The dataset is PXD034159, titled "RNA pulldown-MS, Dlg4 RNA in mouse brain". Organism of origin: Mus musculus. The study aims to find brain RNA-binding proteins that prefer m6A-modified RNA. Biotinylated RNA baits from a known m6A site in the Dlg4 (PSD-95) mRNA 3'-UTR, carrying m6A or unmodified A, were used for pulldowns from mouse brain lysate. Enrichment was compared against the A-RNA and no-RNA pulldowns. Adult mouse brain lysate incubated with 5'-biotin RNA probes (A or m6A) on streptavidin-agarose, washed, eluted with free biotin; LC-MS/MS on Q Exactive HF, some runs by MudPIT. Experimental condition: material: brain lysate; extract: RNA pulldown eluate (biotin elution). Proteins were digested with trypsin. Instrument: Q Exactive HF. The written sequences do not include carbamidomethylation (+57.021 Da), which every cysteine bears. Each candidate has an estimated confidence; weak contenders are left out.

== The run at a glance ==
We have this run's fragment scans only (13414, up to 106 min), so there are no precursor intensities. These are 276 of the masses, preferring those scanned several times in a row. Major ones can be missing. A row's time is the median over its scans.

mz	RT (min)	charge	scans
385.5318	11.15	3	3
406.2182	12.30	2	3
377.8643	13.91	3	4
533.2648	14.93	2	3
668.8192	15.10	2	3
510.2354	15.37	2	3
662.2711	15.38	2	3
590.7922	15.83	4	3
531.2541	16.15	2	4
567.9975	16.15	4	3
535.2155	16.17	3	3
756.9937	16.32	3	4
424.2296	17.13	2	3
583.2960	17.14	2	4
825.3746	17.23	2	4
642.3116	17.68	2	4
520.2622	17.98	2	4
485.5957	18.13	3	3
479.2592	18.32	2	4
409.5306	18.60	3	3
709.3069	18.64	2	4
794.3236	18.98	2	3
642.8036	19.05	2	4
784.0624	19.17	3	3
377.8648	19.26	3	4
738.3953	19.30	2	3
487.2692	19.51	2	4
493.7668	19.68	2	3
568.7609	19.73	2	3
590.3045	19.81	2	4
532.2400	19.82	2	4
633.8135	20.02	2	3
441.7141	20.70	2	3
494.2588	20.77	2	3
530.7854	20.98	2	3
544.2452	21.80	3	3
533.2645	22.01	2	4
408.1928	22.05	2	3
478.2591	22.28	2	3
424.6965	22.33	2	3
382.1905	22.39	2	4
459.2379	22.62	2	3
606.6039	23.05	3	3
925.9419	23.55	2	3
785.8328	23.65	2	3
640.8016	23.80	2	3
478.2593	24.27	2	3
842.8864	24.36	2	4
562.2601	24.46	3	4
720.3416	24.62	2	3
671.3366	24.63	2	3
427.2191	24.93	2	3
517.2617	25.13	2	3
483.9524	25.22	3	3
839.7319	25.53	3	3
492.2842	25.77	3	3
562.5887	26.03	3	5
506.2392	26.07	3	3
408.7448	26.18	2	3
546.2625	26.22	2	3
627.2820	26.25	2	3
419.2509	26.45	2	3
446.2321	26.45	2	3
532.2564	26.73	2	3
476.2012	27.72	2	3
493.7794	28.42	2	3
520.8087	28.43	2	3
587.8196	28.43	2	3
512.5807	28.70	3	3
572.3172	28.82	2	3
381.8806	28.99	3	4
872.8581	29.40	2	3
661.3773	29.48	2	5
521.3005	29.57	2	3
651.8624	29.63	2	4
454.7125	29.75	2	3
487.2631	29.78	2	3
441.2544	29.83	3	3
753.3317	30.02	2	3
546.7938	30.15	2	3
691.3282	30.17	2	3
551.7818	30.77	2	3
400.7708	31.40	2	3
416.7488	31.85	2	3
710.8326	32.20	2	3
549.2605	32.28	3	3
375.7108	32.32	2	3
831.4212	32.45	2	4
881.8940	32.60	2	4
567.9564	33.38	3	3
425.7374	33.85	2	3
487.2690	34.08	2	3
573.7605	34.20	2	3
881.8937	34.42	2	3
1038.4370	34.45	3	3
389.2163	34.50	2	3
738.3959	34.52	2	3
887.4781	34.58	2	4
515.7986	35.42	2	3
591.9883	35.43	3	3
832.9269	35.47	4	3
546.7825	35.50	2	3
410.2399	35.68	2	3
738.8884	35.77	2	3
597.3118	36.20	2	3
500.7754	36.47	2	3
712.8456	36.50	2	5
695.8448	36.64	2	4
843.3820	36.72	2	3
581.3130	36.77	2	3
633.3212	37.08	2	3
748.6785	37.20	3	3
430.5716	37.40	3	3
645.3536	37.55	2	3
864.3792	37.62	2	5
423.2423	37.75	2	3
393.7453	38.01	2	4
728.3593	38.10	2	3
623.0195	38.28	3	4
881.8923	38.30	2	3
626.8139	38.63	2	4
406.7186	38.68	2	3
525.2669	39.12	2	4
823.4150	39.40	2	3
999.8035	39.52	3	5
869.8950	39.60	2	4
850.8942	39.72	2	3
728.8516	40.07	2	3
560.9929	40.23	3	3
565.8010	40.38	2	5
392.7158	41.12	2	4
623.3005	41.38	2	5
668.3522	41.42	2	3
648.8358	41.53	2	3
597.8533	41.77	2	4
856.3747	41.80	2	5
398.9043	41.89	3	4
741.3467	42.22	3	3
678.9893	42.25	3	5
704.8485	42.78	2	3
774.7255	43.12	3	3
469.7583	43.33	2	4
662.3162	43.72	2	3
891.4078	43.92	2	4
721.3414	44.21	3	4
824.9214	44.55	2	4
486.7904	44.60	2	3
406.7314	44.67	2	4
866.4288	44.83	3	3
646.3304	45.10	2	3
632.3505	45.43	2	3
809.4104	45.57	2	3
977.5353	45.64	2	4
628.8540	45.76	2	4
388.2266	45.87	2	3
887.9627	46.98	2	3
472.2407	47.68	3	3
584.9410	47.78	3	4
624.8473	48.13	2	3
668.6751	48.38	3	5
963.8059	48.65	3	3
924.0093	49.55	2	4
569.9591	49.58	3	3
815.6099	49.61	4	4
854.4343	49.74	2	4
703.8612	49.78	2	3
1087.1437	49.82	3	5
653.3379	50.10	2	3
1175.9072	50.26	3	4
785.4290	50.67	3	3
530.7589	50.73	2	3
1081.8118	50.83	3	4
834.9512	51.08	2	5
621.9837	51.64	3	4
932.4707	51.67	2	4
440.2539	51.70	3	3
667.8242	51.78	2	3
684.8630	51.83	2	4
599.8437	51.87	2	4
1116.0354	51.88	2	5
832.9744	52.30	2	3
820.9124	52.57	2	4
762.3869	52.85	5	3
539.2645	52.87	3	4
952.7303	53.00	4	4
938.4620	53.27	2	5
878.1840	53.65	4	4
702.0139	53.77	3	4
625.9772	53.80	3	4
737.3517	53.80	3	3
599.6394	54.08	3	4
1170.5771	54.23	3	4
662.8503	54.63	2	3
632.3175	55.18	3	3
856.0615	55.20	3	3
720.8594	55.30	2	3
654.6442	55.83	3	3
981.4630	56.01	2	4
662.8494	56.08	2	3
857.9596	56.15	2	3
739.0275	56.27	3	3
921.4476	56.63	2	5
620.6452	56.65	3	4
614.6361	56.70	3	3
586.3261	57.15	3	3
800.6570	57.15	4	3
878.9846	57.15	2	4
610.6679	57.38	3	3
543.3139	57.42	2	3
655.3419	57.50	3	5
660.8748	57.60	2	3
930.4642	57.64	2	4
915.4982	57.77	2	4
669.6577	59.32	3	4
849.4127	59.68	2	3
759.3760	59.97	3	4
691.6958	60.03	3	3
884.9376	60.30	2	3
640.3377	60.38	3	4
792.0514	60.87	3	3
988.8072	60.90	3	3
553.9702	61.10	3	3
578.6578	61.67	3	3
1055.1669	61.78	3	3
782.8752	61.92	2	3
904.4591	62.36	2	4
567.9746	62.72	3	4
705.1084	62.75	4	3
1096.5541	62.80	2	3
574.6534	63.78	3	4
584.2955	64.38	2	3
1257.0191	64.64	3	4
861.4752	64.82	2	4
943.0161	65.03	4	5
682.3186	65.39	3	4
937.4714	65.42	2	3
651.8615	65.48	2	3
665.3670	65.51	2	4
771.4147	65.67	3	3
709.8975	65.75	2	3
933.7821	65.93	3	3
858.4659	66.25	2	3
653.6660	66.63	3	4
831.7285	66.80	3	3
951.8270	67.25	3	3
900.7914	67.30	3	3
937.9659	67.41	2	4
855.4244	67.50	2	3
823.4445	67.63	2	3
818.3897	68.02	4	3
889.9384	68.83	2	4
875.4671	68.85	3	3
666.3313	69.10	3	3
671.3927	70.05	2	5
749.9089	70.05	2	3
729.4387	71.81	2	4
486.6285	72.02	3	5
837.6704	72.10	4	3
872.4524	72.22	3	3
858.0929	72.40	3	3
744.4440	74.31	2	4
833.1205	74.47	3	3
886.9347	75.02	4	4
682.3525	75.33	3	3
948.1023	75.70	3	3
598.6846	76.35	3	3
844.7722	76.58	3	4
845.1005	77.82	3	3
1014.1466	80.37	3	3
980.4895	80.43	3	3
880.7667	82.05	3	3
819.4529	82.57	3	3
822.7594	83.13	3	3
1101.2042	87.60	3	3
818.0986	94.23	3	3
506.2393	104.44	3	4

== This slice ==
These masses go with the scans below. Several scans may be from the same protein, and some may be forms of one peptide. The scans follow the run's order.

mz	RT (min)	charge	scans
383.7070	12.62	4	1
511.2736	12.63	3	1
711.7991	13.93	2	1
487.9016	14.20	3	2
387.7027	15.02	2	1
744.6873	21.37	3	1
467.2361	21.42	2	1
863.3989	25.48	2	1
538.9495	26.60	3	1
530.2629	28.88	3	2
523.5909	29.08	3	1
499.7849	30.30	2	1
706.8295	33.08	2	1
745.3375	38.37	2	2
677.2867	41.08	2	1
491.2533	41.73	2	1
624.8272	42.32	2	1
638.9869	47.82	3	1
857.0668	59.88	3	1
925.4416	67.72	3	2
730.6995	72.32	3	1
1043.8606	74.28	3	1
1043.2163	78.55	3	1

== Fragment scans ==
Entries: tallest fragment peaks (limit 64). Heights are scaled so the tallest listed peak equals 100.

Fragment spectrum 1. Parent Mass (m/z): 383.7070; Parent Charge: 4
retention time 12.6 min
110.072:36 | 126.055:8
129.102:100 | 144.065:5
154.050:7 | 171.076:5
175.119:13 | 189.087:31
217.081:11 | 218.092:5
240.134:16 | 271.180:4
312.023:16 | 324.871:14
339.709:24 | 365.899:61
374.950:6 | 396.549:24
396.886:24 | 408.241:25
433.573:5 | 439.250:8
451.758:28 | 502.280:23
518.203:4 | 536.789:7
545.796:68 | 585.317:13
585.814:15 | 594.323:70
Assignments: 110.072 is H immonium | 175.119 is y(1) | 189.087 is a(2) | 217.081 is b(2) | 271.180 is y(4)^2+ | 339.709 is y(5)^2+ | 396.549 is y(10)^3+ | 396.886 is y(10)^3+ 13C | 408.241 is y(6)^2+ | 439.250 is y(11)^3+ | 451.758 is y(7)^2+ | 502.280 is y(8)^2+ | 536.789 is y(9)-H2O^2+ | 545.796 is y(9)^2+ | 585.317 is y(10)-H2O^2+ | 585.814 is y(10)-NH3^2+ | 594.323 is y(10)^2+
Suggested sequence: SEKPSTSHHRPLR
Match confidence: secure, 99%
Close rivals: none
Protein: Protein spire homolog 1 (Spire1, Q52KF3)

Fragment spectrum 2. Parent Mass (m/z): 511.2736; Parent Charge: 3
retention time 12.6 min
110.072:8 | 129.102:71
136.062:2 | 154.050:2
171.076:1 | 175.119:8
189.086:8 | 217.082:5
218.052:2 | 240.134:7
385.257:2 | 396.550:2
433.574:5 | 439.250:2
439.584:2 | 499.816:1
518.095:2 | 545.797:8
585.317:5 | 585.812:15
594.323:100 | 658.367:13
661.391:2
Same neutral mass as scan 1, at another charge and at about the same time. Recurring here: scan 1's b(2), y(1), y(9)^2+, y(10)^2+, y(10)^3+ and y(11)^3+.
Assignments: 110.072 is H immonium | 175.119 is y(1) | 189.086 is a(2) | 217.082 is b(2) | 385.257 is y(3) | 396.550 is y(10)^3+ | 439.250 is y(11)^3+ | 439.584 is y(11)^3+ 13C | 545.797 is y(9)^2+ | 585.317 is y(10)-H2O^2+ | 585.812 is y(10)-NH3^2+ | 594.323 is y(10)^2+ | 658.367 is y(11)^2+ | 661.391 is y(5)-NH3
Suggested sequence: SEKPSTSHHRPLR
Match confidence: probable, 90%
Close rivals: none
Protein: Protein spire homolog 1 (Spire1, Q52KF3)

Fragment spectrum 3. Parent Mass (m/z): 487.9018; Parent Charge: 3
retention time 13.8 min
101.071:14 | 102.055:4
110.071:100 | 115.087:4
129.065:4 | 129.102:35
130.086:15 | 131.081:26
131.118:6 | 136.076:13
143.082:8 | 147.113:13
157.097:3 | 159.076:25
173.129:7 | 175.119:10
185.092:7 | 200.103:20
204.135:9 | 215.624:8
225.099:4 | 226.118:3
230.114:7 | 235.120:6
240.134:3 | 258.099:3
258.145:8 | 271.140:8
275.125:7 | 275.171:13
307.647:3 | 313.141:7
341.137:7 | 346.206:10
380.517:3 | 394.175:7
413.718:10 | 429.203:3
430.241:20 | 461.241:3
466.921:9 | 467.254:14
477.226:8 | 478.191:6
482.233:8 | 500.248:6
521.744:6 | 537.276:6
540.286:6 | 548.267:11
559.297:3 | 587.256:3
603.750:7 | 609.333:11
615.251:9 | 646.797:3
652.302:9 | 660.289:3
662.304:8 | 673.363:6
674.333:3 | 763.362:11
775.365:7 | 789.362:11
Assignments: 101.071 is Q immonium | 129.102 is y(1)-H2O | 130.086 is y(1)-NH3 | 131.081 is a(2) | 147.113 is y(1) | 159.076 is b(2) | 200.103 is int(AAG) | 204.135 is y(2) | 230.114 is b(3) | 258.145 is y(3)-NH3 | 271.140 is int(AAQ) | 275.171 is y(3) | 346.206 is y(4) | 429.203 is b(5) | 461.241 is y(5) | 482.233 is precursor-NH3^3+ | 500.248 is b(6) | 548.267 is y(6) | 662.304 is y(7) | 763.362 is y(8)
Suggested sequence: SAAQAAAQTNSN(deam)AAGK
Match confidence: secure, 98%
Close rivals: none
Protein: SERPINE1 mRNA-binding protein 1 (Serbp1, Q9CY58)

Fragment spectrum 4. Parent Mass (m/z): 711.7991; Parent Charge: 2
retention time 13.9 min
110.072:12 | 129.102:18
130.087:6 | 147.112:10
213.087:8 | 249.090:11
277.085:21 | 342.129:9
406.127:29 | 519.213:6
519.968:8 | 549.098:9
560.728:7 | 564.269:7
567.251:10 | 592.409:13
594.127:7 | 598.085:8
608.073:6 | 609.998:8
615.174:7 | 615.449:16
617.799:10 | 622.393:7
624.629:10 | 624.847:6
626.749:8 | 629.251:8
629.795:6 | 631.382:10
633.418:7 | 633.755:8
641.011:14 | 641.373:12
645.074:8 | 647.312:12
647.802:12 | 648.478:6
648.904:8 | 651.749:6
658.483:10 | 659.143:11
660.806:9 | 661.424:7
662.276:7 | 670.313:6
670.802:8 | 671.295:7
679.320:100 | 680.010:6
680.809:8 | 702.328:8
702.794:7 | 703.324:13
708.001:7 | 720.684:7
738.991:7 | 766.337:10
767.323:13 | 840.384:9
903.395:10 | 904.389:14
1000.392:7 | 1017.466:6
Assignments: none
Suggested sequence: unidentified

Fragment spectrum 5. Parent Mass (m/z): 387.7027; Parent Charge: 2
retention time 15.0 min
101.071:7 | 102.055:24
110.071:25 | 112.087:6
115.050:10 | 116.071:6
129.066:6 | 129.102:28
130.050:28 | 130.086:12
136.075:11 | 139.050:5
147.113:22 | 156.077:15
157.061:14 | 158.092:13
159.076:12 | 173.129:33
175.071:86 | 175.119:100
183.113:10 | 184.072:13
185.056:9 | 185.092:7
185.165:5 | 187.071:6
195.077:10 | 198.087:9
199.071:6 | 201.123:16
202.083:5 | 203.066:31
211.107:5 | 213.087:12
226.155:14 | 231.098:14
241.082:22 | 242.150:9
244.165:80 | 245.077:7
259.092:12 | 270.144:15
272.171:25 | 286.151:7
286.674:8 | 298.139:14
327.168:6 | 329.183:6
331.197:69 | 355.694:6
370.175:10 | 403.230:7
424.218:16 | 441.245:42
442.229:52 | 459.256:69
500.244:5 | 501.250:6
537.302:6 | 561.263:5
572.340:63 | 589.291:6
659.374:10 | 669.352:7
Assignments: 101.071 is Q immonium | 129.102 is y(1)-H2O | 130.086 is y(1)-NH3 | 147.113 is y(1) | 173.129 is int(SI-CO) | 175.071 is a(2) | 183.113 is int(SI-H2O) | 185.056 is b(2)-H2O | 185.092 is int(SP) | 201.123 is int(SI) | 203.066 is b(2) | 226.155 is y(2)-H2O | 242.150 is int(IQ) | 244.165 is y(2) | 286.674 is y(5)^2+ | 298.139 is b(3)-H2O | 329.183 is int(SIQ) | 331.197 is y(3) | 441.245 is y(4)-H2O | 442.229 is y(4)-NH3 | 459.256 is y(4) | 572.340 is y(5) | 659.374 is y(6)
Suggested sequence: DSIQSPK
Match confidence: secure, 99%
Close rivals: none
Protein: Rab11 family-interacting protein 5 (Rab11fip5, Q8R361)

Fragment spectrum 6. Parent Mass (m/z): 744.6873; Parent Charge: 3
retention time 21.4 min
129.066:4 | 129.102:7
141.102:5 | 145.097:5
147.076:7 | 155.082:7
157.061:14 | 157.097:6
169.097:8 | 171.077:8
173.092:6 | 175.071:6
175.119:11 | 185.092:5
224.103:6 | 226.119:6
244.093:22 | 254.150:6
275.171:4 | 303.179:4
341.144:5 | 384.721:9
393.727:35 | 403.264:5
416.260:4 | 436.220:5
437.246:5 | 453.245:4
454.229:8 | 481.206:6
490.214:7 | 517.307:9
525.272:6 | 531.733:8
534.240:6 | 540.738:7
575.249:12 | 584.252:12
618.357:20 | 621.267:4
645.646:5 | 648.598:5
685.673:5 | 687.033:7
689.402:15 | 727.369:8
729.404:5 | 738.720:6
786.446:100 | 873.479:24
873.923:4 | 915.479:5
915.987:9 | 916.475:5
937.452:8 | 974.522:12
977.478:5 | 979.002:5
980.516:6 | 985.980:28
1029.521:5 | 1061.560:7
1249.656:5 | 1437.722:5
Assignments: 129.066 is int(GA) | 141.102 is int(PA-CO) | 145.097 is int(AT-CO) | 147.076 is a(2) | 155.082 is int(PG) | 157.061 is b(2)-H2O | 157.097 is int(SP-CO) | 169.097 is int(PA) | 173.092 is int(AT) | 175.071 is b(2) | 175.119 is y(1) | 185.092 is int(SP) | 226.119 is int(PGA) | 244.093 is b(3)-H2O | 303.179 is y(2) | 341.144 is b(4)-H2O | 384.721 is y(7)-H2O^2+ | 393.727 is y(7)^2+ | 416.260 is y(3) | 437.246 is y(8)^2+ | 517.307 is y(4) | 618.357 is y(5) | 689.402 is y(6) | 786.446 is y(7) | 873.479 is y(8) | 937.452 is y(20)^2+ | 974.522 is y(9) | 977.478 is y(21)-NH3^2+ | 985.980 is y(21)^2+ | 1061.560 is y(10) | 1437.722 is y(14)
Suggested sequence: SSSPGAGGGHSTSTSTSPATTLQR
Match confidence: secure, 99%
Close rivals: none
Protein: IQ motif and SEC7 domain-containing protein 2 (Iqsec2, Q5DU25)

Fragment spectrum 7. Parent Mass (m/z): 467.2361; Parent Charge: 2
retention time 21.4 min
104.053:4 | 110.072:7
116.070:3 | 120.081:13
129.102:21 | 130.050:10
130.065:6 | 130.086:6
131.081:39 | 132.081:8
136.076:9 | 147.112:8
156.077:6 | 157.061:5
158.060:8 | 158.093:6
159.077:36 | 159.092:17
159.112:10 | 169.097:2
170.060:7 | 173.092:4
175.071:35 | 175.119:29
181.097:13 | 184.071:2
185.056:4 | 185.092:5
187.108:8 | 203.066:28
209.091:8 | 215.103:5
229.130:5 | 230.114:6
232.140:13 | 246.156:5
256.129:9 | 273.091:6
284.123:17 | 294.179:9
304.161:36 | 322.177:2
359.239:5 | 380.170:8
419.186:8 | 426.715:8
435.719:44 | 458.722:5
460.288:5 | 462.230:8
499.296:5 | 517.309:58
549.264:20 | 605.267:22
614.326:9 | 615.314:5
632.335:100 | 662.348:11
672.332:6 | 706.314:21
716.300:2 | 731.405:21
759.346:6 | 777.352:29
Assignments: 158.093 is y(1)-NH3 | 175.071 is a(2) | 175.119 is y(1) | 185.056 is b(2)-H2O | 203.066 is b(2) | 229.130 is y(2)-NH3 | 246.156 is y(2) | 284.123 is b(3)-H2O | 359.239 is y(3) | 458.722 is precursor-NH3^2+ | 460.288 is y(4) | 499.296 is y(5)-H2O | 517.309 is y(5) | 614.326 is y(6)-H2O | 615.314 is y(6)-NH3 | 632.335 is y(6) | 731.405 is y(7) | 759.346 is b(8)
Suggested sequence: DSVN(deam)GTLAR
Match confidence: secure, 99%
Close rivals: none
Protein: IQ motif and SEC7 domain-containing protein 2 (Iqsec2, Q5DU25)

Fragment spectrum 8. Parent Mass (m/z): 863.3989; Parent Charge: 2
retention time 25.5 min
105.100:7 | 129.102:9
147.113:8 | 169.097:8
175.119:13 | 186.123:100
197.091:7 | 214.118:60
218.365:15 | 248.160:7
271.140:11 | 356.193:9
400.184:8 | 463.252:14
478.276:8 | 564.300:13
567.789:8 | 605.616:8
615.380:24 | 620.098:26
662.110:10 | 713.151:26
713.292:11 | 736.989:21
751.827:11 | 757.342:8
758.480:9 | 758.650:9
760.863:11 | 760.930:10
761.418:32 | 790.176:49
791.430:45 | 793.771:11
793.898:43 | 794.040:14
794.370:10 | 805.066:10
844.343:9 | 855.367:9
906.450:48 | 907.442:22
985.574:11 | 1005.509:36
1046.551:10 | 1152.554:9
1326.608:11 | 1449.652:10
Assignments: 129.102 is y(1)-H2O | 147.113 is y(1) | 186.123 is a(2) | 197.091 is b(2)-NH3 | 214.118 is b(2) | 248.160 is y(2) | 271.140 is b(3) | 400.184 is b(4) | 463.252 is y(4) | 564.300 is y(5) | 791.430 is y(8) | 906.450 is y(9) | 1005.509 is y(10) | 1152.554 is y(11) | 1326.608 is y(13)
Suggested sequence: NVGESSM(ox)VN(deam)GGLTSQTK
Match confidence: secure, 99%
Close rivals: none
Protein: Protein spire homolog 1 (Spire1, Q52KF3)

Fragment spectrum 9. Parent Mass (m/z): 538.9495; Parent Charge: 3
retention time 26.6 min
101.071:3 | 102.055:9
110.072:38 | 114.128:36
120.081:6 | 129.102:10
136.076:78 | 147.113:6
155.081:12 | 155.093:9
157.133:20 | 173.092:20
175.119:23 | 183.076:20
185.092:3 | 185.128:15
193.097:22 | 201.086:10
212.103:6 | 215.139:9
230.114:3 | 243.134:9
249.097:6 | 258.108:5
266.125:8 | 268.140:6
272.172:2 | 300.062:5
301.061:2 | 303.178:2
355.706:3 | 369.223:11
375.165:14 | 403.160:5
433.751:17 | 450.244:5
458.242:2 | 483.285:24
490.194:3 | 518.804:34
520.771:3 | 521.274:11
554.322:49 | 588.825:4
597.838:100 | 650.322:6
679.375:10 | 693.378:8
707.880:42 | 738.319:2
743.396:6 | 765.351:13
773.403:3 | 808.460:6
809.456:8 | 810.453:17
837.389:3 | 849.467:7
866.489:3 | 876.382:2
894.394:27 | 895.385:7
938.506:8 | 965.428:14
Assignments: 101.071 is Q immonium | 102.055 is a(1) | 136.076 is Y immonium | 173.092 is a(2) | 175.119 is y(1) | 183.076 is b(2)-H2O | 201.086 is b(2) | 230.114 is a(3) | 258.108 is b(3) | 272.172 is y(2) | 355.706 is y(6)^2+ | 369.223 is y(3) | 403.160 is b(4)-H2O | 433.751 is y(8)^2+ | 483.285 is y(9)^2+ | 490.194 is b(5)-H2O | 518.804 is y(10)^2+ | 554.322 is y(11)^2+ | 597.838 is y(12)^2+ | 679.375 is y(13)^2+ | 693.378 is y(6)-NH3 | 707.880 is y(14)^2+ | 743.396 is y(15)^2+ | 849.467 is y(8)-NH3 | 866.489 is y(8)
Suggested sequence: EAGYSAAVGVGQRPPR
Match confidence: secure, 99%
Close rivals: none
Protein: IQ motif and SEC7 domain-containing protein 2 (Iqsec2, Q5DU25)

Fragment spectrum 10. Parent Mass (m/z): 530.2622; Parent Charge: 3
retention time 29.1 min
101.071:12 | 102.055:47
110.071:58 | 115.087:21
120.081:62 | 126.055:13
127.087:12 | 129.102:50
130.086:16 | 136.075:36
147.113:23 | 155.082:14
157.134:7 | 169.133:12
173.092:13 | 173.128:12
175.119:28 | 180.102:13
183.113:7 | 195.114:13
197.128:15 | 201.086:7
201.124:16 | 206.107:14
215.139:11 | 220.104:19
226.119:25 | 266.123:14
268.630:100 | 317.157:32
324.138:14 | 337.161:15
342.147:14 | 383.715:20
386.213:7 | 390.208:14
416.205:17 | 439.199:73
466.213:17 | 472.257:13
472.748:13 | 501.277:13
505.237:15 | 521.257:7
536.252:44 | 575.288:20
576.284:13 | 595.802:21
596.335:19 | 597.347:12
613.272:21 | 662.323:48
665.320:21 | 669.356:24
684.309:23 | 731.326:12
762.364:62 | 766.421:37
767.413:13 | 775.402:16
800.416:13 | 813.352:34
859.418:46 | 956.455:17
Assignments: 102.055 is E immonium | 129.102 is y(1)-H2O | 130.086 is y(1)-NH3 | 136.075 is Y immonium | 147.113 is y(1) | 324.138 is b(3)-H2O | 342.147 is b(3) | 439.199 is b(4) | 472.257 is b(5)-CH4SO | 536.252 is b(5) | 762.364 is y(6) | 859.418 is y(7)
Suggested sequence: M(ox)PPPPPPPPPEEYK
Match confidence: secure, 99%
Close rivals: none
Protein: IQ motif and SEC7 domain-containing protein 2 (Iqsec2, Q5DU25)

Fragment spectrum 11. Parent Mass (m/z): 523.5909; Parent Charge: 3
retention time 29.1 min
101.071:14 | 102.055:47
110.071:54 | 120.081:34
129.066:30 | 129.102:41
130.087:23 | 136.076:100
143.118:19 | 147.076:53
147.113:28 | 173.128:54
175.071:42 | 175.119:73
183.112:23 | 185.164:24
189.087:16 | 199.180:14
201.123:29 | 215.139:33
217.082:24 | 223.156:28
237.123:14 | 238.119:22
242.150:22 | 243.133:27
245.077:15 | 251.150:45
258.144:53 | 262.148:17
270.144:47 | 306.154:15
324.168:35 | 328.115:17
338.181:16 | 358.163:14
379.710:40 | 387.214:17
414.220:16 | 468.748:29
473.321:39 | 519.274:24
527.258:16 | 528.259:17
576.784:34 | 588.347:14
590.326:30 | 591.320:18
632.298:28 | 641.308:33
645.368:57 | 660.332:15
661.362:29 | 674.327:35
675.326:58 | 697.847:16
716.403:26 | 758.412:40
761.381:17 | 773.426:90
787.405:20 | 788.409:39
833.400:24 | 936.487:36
Assignments: 102.055 is E immonium | 136.076 is Y immonium | 147.076 is a(2) | 175.071 is b(2) | 175.119 is y(1) | 270.144 is b(3)-H2O | 358.163 is int(LED) | 387.214 is y(8)^2+ | 468.748 is y(9)^2+ | 473.321 is y(4) | 519.274 is y(10)^2+ | 576.784 is y(11)^2+ | 588.347 is y(5) | 632.298 is y(12)-H2O^2+ | 641.308 is y(12)^2+ | 645.368 is y(6) | 697.847 is y(13)^2+ | 716.403 is y(7) | 773.426 is y(8) | 936.487 is y(9)
Suggested sequence: SSLEDTYGAGDGLKR
Match confidence: secure, 99%
Close rivals: none
Protein: IQ motif and SEC7 domain-containing protein 2 (Iqsec2, Q5DU25)
Apparently also in the isolation window: SGIIFAGHDK, charge 2, m/z 522.78; its peaks: 147.113 is y(1) | 258.144 is b(3) | 527.258 is y(5) | 674.327 is y(6) | 787.405 is y(7)

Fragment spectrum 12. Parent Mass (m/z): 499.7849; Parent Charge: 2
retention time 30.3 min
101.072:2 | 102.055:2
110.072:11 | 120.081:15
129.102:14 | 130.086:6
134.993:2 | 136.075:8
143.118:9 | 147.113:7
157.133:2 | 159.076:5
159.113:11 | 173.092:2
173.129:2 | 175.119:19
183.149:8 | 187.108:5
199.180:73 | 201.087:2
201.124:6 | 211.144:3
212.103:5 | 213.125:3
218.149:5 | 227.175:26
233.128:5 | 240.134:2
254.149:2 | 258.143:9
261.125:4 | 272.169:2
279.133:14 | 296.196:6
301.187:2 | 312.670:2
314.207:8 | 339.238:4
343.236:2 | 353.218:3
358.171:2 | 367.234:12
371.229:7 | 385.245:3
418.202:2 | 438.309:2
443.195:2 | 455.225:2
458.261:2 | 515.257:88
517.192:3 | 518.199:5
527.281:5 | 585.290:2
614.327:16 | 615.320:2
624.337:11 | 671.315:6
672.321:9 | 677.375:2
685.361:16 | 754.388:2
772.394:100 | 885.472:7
Assignments: 102.055 is E immonium | 159.076 is int(SA) | 173.129 is int(LS-CO) | 175.119 is y(1) | 199.180 is a(2) | 201.124 is int(LS) | 212.103 is int(PGG) | 227.175 is b(2) | 240.134 is int(SAV-H2O) | 254.149 is int(VPG) | 258.143 is int(SAV) | 296.196 is b(3)-H2O | 314.207 is b(3) | 367.234 is b(4)-H2O | 371.229 is int(LSAV) | 385.245 is b(4) | 418.202 is y(4) | 515.257 is y(5) | 614.327 is y(6) | 685.361 is y(7) | 754.388 is y(8)-H2O | 772.394 is y(8) | 885.472 is y(9)
Suggested sequence: LLSAVPGGER
Match confidence: secure, 99%
Close rivals: none
Protein: IQ motif and SEC7 domain-containing protein 2 (Iqsec2, Q5DU25)

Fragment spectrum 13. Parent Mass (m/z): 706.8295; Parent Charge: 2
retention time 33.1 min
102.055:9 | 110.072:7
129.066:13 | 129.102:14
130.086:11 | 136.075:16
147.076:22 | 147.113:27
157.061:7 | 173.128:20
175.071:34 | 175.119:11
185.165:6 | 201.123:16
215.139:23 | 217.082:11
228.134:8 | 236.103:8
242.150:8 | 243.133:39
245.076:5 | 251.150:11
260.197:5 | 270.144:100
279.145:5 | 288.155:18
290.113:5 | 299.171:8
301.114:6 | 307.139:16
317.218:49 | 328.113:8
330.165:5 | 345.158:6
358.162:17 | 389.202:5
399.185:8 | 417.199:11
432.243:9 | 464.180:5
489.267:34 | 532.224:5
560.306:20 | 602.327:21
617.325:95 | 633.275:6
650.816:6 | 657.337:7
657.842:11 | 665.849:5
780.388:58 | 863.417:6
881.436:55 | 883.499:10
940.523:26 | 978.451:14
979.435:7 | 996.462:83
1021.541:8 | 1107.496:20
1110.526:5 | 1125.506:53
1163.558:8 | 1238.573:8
Relative to scan 11, this peptide measures about 156.11 Da lighter. The peaks in common include scan 11's b(2). Shifted by that mass: scan 11's y(4) to 317.218 (y(3) here), y(5) to 432.243 (y(4) here), y(6) to 489.267 (y(5) here), y(7) to 560.306 (y(6) here), y(8) to 617.325 (y(7) here).
Assignments: 102.055 is E immonium | 129.066 is int(GA) | 129.102 is y(1)-H2O | 130.086 is y(1)-NH3 | 136.075 is Y immonium | 147.076 is a(2) | 147.113 is y(1) | 157.061 is b(2)-H2O | 173.128 is int(SL-CO) | 175.071 is b(2) | 201.123 is int(SL) | 215.139 is int(LE-CO) | 217.082 is int(DT) | 243.133 is int(LE) | 245.076 is int(ED) | 260.197 is y(2) | 270.144 is b(3)-H2O | 288.155 is b(3) | 301.114 is int(GAGD) | 317.218 is y(3) | 330.165 is int(SLE) | 358.162 is int(LED) | 389.202 is a(4) | 399.185 is b(4)-H2O | 417.199 is b(4) | 432.243 is y(4) | 489.267 is y(5) | 532.224 is b(5) | 560.306 is y(6) | 617.325 is y(7) | 633.275 is b(6) | 780.388 is y(8) | 881.436 is y(9) | 978.451 is y(10)-H2O | 979.435 is y(10)-NH3 | 996.462 is y(10) | 1107.496 is y(11)-H2O | 1125.506 is y(11)
Suggested sequence: SSLEDTYGAGDGLK
Match confidence: secure, 99%
Close rivals: none
Protein: IQ motif and SEC7 domain-containing protein 2 (Iqsec2, Q5DU25)

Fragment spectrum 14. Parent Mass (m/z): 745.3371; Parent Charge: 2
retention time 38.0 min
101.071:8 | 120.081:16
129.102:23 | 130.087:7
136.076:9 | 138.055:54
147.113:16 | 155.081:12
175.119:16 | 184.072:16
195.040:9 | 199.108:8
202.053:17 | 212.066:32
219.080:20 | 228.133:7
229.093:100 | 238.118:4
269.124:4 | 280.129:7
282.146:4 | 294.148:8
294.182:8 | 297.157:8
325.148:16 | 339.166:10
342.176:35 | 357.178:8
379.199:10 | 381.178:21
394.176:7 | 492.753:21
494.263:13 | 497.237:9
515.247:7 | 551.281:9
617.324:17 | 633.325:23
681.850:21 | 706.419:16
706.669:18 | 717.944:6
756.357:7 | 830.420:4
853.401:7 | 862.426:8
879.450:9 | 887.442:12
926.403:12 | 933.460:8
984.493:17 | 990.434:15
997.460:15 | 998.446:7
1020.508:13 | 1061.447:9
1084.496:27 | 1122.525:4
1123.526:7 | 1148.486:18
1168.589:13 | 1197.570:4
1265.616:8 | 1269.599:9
Assignments: 120.081 is F immonium | 129.102 is y(1)-H2O | 130.087 is y(1)-NH3 | 147.113 is y(1) | 212.066 is b(2)-NH3 | 229.093 is b(2) | 294.148 is y(2) | 325.148 is b(3)-NH3 | 342.176 is b(3) | 381.178 is y(3) | 494.263 is y(4) | 756.357 is y(6) | 990.434 is y(8) | 997.460 is y(9)-CH4SO | 1061.447 is y(9) | 1084.496 is y(10)-CH4SO | 1148.486 is y(10)
Suggested sequence: NNLSASM(ox)FDLSM(ox)K
Match confidence: secure, 99%
Close rivals: none
Protein: Rab11 family-interacting protein 5 (Rab11fip5, Q8R361)
Apparently also in the isolation window: ASPTGTPGTTPPPSPGGGVGGAAWR, charge 3, m/z 745.04; its peaks: 175.119 is y(1) | 357.178 is b(4) | 515.247 is b(6) | 830.420 is y(9) | 887.442 is y(10) | 984.493 is y(11) | 1168.589 is y(13)

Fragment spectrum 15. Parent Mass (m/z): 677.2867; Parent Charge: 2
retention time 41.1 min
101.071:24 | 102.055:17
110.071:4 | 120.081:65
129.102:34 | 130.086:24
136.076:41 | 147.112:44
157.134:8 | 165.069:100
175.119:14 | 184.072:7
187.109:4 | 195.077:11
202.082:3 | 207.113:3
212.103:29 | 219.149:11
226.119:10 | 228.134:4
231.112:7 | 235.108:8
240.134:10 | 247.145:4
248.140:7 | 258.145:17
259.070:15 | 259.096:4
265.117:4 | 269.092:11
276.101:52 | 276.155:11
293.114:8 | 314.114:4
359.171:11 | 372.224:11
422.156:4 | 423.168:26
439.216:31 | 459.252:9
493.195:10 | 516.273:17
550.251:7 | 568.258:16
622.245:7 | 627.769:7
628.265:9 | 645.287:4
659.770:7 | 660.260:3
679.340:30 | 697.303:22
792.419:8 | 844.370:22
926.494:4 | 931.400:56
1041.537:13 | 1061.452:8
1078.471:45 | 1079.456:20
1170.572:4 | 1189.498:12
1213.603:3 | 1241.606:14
Assignments: 101.071 is Q immonium | 102.055 is E immonium | 120.081 is F immonium | 129.102 is y(1)-H2O | 130.086 is y(1)-NH3 | 136.076 is Y immonium | 147.112 is y(1) | 207.113 is int(FS-CO) | 212.103 is b(2)-CH4SO | 235.108 is int(FS) | 258.145 is y(2)-H2O | 265.117 is int(EY-CO) | 276.101 is b(2) | 276.155 is y(2) | 293.114 is int(EY) | 359.171 is b(3)-CH4SO | 422.156 is int(EEY) | 423.168 is b(3) | 439.216 is y(3) | 493.195 is int(SFEE) | 550.251 is y(4)-H2O | 568.258 is y(4) | 645.287 is precursor-CH4SO^2+ | 697.303 is y(5) | 844.370 is y(6) | 931.400 is y(7) | 1061.452 is y(8)-NH3 | 1078.471 is y(8) | 1189.498 is y(9)-NH3
Suggested sequence: M(ox)QFSFEEYEK
Match confidence: secure, 99%
Close rivals: none
Protein: IQ motif and SEC7 domain-containing protein 2 (Iqsec2, Q5DU25)

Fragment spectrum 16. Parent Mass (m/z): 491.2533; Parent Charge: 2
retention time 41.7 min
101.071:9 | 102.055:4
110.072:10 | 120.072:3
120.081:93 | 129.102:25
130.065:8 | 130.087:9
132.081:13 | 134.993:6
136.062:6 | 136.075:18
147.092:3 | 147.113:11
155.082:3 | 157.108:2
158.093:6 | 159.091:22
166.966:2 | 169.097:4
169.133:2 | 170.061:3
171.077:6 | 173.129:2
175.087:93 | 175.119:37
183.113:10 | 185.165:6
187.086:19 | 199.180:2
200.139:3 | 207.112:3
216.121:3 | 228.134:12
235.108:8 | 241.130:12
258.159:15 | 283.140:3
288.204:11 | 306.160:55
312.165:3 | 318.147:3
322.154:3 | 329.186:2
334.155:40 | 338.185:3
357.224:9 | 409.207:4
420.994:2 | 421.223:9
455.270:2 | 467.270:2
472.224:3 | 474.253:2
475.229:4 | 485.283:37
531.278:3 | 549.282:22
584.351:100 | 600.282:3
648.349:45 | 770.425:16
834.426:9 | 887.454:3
Assignments: 101.071 is Q immonium | 120.081 is F immonium | 157.108 is y(1)-H2O | 158.093 is y(1)-NH3 | 159.091 is W immonium | 175.119 is y(1) | 306.160 is a(2) | 322.154 is y(2) | 334.155 is b(2) | 357.224 is y(3)-CH4SO | 409.207 is y(6)-NH3^2+ | 421.223 is y(3) | 485.283 is y(4)-CH4SO | 549.282 is y(4) | 584.351 is y(5)-CH4SO | 648.349 is y(5) | 770.425 is y(6)-CH4SO | 834.426 is y(6)
Suggested sequence: FWVQVM(ox)R
Match confidence: secure, 99%
Close rivals: none
Protein: Protein spire homolog 1 (Spire1, Q52KF3)

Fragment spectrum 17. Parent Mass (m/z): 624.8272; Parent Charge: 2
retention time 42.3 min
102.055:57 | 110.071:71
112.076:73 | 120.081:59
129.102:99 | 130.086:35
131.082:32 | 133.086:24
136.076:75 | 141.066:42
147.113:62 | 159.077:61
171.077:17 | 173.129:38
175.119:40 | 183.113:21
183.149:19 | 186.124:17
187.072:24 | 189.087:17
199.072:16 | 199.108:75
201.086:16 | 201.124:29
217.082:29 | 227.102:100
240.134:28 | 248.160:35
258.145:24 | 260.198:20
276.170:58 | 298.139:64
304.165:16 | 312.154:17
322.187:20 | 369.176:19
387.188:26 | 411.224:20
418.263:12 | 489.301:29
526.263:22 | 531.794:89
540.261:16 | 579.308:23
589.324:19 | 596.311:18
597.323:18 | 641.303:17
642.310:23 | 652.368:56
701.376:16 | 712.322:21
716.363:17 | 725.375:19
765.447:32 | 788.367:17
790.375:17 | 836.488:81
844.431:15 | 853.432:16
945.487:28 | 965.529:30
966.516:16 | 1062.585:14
Assignments: 102.055 is E immonium | 129.102 is y(1)-H2O | 130.086 is y(1)-NH3 | 136.076 is Y immonium | 147.113 is y(1) | 159.077 is a(2) | 187.072 is b(2) | 248.160 is y(2) | 298.139 is int(PEA) | 411.224 is int(PEAL) | 418.263 is y(4) | 489.301 is y(5) | 531.794 is y(10)^2+ | 596.311 is y(11)^2+ | 652.368 is y(6) | 765.447 is y(7) | 836.488 is y(8) | 965.529 is y(9) | 1062.585 is y(10)
Suggested sequence: GEPEALYAAVTK
Match confidence: secure, 99%
Close rivals: none
Protein: Intersectin-2 (Itsn2, Q9Z0R6)

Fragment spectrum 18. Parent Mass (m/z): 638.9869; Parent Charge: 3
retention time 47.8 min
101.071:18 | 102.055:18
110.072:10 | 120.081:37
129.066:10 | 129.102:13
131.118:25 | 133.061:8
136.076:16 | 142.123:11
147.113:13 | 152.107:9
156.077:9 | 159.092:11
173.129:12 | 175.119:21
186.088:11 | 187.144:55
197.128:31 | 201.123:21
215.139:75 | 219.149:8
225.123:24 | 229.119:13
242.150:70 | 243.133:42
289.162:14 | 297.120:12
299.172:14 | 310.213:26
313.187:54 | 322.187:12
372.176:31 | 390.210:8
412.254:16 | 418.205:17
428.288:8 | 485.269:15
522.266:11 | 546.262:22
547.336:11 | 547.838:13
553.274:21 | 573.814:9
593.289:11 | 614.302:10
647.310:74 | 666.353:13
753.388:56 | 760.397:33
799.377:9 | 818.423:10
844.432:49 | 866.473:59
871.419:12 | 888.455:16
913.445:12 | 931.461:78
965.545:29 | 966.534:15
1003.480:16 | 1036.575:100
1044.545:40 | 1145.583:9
Assignments: 101.071 is Q immonium | 102.055 is E immonium | 175.119 is y(1) | 215.139 is a(2) | 225.123 is b(2)-H2O | 243.133 is b(2) | 289.162 is y(2) | 299.172 is int(GQL) | 372.176 is b(3) | 418.205 is y(3) | 546.262 is y(4) | 614.302 is b(5) | 647.310 is y(5) | 760.397 is y(6) | 799.377 is b(7) | 871.419 is y(7)-NH3 | 888.455 is y(7) | 1003.480 is y(8)
Suggested sequence: IEELEGQLDQLTQENR
Match confidence: secure, 99%
Close rivals: none
Protein: IQ motif and SEC7 domain-containing protein 2 (Iqsec2, Q5DU25)

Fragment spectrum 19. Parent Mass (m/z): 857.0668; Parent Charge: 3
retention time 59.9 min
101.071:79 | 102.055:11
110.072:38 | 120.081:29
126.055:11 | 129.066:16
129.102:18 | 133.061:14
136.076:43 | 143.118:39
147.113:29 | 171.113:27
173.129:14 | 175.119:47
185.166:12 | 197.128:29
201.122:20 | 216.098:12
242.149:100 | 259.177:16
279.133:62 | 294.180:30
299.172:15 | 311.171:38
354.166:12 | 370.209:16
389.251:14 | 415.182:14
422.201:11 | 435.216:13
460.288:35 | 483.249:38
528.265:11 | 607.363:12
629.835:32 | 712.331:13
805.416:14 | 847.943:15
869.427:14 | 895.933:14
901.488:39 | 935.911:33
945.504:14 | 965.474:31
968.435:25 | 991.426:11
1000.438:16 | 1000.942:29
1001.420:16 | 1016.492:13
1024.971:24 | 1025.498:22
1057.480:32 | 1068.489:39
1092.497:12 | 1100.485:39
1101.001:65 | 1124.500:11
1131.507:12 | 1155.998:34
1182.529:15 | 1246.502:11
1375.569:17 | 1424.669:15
Assignments: 101.071 is a(2) | 102.055 is E immonium | 110.072 is H immonium | 120.081 is F immonium | 129.066 is b(2) | 175.119 is y(1) | 242.149 is b(3) | 299.172 is int(GLQ) | 370.209 is b(4) | 389.251 is y(3) | 435.216 is y(7)^2+ | 460.288 is y(4) | 607.363 is y(5) | 805.416 is y(7)-CH4SO | 869.427 is y(7) | 935.911 is y(16)^2+ | 968.435 is y(17)-CH4SO^2+ | 991.426 is y(17)-H2O^2+ | 1000.438 is y(17)^2+ | 1000.942 is y(17)^2+ 13C | 1016.492 is y(8) | 1100.485 is y(19)^2+ | 1131.507 is y(9) | 1155.998 is y(20)-NH3^2+ | 1375.569 is y(11) | 1424.669 is y(12)-CH4SO
Suggested sequence: AGLQSLETSGHLEDDFDM(ox)FALTR
Match confidence: secure, 99%
Close rivals: none
Protein: Target of Myb1 membrane trafficking protein (Tom1, O88746)

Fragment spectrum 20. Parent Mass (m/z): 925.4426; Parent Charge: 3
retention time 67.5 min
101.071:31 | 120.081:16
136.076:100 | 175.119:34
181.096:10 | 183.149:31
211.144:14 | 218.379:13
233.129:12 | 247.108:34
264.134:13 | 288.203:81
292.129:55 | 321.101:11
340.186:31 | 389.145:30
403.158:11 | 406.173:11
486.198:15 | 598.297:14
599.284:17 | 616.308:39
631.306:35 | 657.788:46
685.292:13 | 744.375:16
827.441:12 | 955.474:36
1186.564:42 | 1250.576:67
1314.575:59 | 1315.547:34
Assignments: 101.071 is a(1) | 136.076 is Y immonium | 175.119 is y(1) | 183.149 is int(PL-CO) | 211.144 is int(PL) | 264.134 is a(2) | 288.203 is y(2) | 292.129 is b(2) | 340.186 is int(PIE) | 389.145 is b(3)-NH3 | 406.173 is b(3) | 486.198 is b(4)-NH3 | 598.297 is b(5)-H2O | 599.284 is b(5)-NH3 | 616.308 is b(5) | 631.306 is int(PIEYQ) | 657.788 is y(10)^2+ | 1250.576 is y(10)-CH4SO | 1314.575 is y(10)
Suggested sequence: QYNPLPIEYQLTPYEM(ox)LM(ox)DDIR
Match confidence: probable, 90%
Close rivals: none
Protein: Protein spire homolog 1 (Spire1, Q52KF3)

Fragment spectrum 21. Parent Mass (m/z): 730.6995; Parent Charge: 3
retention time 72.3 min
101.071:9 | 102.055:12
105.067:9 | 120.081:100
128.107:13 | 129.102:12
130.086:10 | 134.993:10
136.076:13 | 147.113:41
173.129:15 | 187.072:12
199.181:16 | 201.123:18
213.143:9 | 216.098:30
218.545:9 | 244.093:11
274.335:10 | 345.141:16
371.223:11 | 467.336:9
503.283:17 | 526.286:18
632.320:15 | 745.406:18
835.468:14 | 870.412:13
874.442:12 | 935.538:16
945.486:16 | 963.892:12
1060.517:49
Assignments: 101.071 is Q immonium | 102.055 is E immonium | 120.081 is F immonium | 129.102 is y(1)-H2O | 130.086 is y(1)-NH3 | 147.113 is y(1) | 173.129 is int(VT-CO) | 187.072 is int(DA) | 201.123 is int(VT) | 216.098 is b(2) | 244.093 is int(EN) | 345.141 is b(3) | 371.223 is y(3)-H2O | 503.283 is y(4) | 526.286 is int(PVTLD) | 632.320 is y(5) | 745.406 is y(6) | 870.412 is b(8) | 874.442 is y(7) | 945.486 is y(8) | 1060.517 is y(9)
Suggested sequence: SQEPVTLDFLDAELENEIK
Match confidence: secure, 99%
Close rivals: none
Protein: Voltage-dependent calcium channel subunit alpha-2/delta-1 (Cacna2d1, O08532)

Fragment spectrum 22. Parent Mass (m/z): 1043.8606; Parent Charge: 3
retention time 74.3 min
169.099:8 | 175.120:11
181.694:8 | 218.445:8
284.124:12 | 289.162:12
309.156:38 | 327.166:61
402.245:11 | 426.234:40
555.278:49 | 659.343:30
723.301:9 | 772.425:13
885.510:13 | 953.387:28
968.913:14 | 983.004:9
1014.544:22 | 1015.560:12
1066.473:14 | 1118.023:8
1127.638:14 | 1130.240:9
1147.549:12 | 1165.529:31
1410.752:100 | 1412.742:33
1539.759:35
Assignments: 175.120 is y(1) | 284.124 is int(PAD) | 289.162 is y(2) | 309.156 is int(PTQ-H2O) | 327.166 is int(PTQ) | 402.245 is y(3) | 426.234 is int(VPTQ) | 555.278 is int(PTQVE) | 659.343 is y(5) | 723.301 is b(6) | 772.425 is y(6) | 885.510 is y(7) | 953.387 is b(8) | 983.004 is y(17)^2+ | 1014.544 is y(8) | 1066.473 is b(9) | 1127.638 is y(9) | 1147.549 is b(10)-H2O | 1165.529 is b(10) | 1410.752 is y(12)
Suggested sequence: VM(ox)SEM(ox)LTELVPTQVEPADLELLQELNR
Match confidence: secure, 99%
Close rivals: none
Protein: Target of Myb1 membrane trafficking protein (Tom1, O88746)

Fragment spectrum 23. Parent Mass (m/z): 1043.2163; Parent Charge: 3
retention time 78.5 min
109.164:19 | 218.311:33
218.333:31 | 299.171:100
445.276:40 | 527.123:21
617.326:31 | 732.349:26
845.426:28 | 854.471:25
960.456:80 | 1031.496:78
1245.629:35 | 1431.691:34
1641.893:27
Assignments: 299.171 is b(3) | 445.276 is y(4) | 617.326 is y(6) | 732.349 is y(7) | 845.426 is y(8) | 854.471 is b(8) | 960.456 is y(9) | 1031.496 is y(10) | 1245.629 is y(12) | 1431.691 is y(13)
Suggested sequence: NALLQSNLSQTQLATIWTLADIDGDGQLK
Match confidence: probable, 90%
Close rivals: none
Protein: Intersectin-2 (Itsn2, Q9Z0R6)

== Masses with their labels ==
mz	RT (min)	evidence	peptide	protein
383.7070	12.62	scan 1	SEKPSTSHHRPLR	Spire1
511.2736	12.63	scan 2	SEKPSTSHHRPLR	Spire1
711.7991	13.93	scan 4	unlabelled	-
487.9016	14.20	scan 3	SAAQAAAQTNSN(deam)AAGK	Serbp1
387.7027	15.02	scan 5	DSIQSPK	Rab11fip5
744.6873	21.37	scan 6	SSSPGAGGGHSTSTSTSPATTLQR	Iqsec2
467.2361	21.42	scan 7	DSVN(deam)GTLAR	Iqsec2
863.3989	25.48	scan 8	NVGESSM(ox)VN(deam)GGLTSQTK	Spire1
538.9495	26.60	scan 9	EAGYSAAVGVGQRPPR	Iqsec2
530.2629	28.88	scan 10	M(ox)PPPPPPPPPEEYK	Iqsec2
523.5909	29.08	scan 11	SSLEDTYGAGDGLKR	Iqsec2
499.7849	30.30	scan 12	LLSAVPGGER	Iqsec2
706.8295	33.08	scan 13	SSLEDTYGAGDGLK	Iqsec2
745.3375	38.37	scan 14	NNLSASM(ox)FDLSM(ox)K	Rab11fip5
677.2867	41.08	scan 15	M(ox)QFSFEEYEK	Iqsec2
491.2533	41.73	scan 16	FWVQVM(ox)R	Spire1
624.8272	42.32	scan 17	GEPEALYAAVTK	Itsn2
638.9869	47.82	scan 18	IEELEGQLDQLTQENR	Iqsec2
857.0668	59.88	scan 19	AGLQSLETSGHLEDDFDM(ox)FALTR	Tom1
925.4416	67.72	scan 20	QYNPLPIEYQLTPYEM(ox)LM(ox)DDIR	Spire1
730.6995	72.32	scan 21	SQEPVTLDFLDAELENEIK	Cacna2d1
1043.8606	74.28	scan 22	VM(ox)SEM(ox)LTELVPTQVEPADLELLQELNR	Tom1
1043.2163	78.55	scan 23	NALLQSNLSQTQLATIWTLADIDGDGQLK	Itsn2

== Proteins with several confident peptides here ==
- Scans 1, 2, 8, 16 and 20: 4 peptides of Protein spire homolog 1 (Spire1, Q52KF3). These scans cover residues 114-120, 135-156, 261-277 and 497-509 of its 598 residues.
- Scans 5 and 14: 2 peptides of Rab11 family-interacting protein 5 (Rab11fip5, Q8R361). These scans cover residues 171-183 and 292-298 of its 645 residues.
- Scans 6, 7, 9, 10, 11, 12, 13, 15 and 18: 9 peptides of IQ motif and SEC7 domain-containing protein 2 (Iqsec2, Q5DU25). These scans cover residues 44-59, 185-200, 212-235, 380-389, 1036-1045, 1104-1127 and 1170-1183 of its 1478 residues.
- Scans 17 and 23: 2 peptides of Intersectin-2 (Itsn2, Q9Z0R6). These scans cover residues 271-299 and 916-927 of its 1659 residues.
- Scans 19 and 22: 2 peptides of Target of Myb1 membrane trafficking protein (Tom1, O88746). These scans cover residues 233-259 and 351-373 of its 492 residues.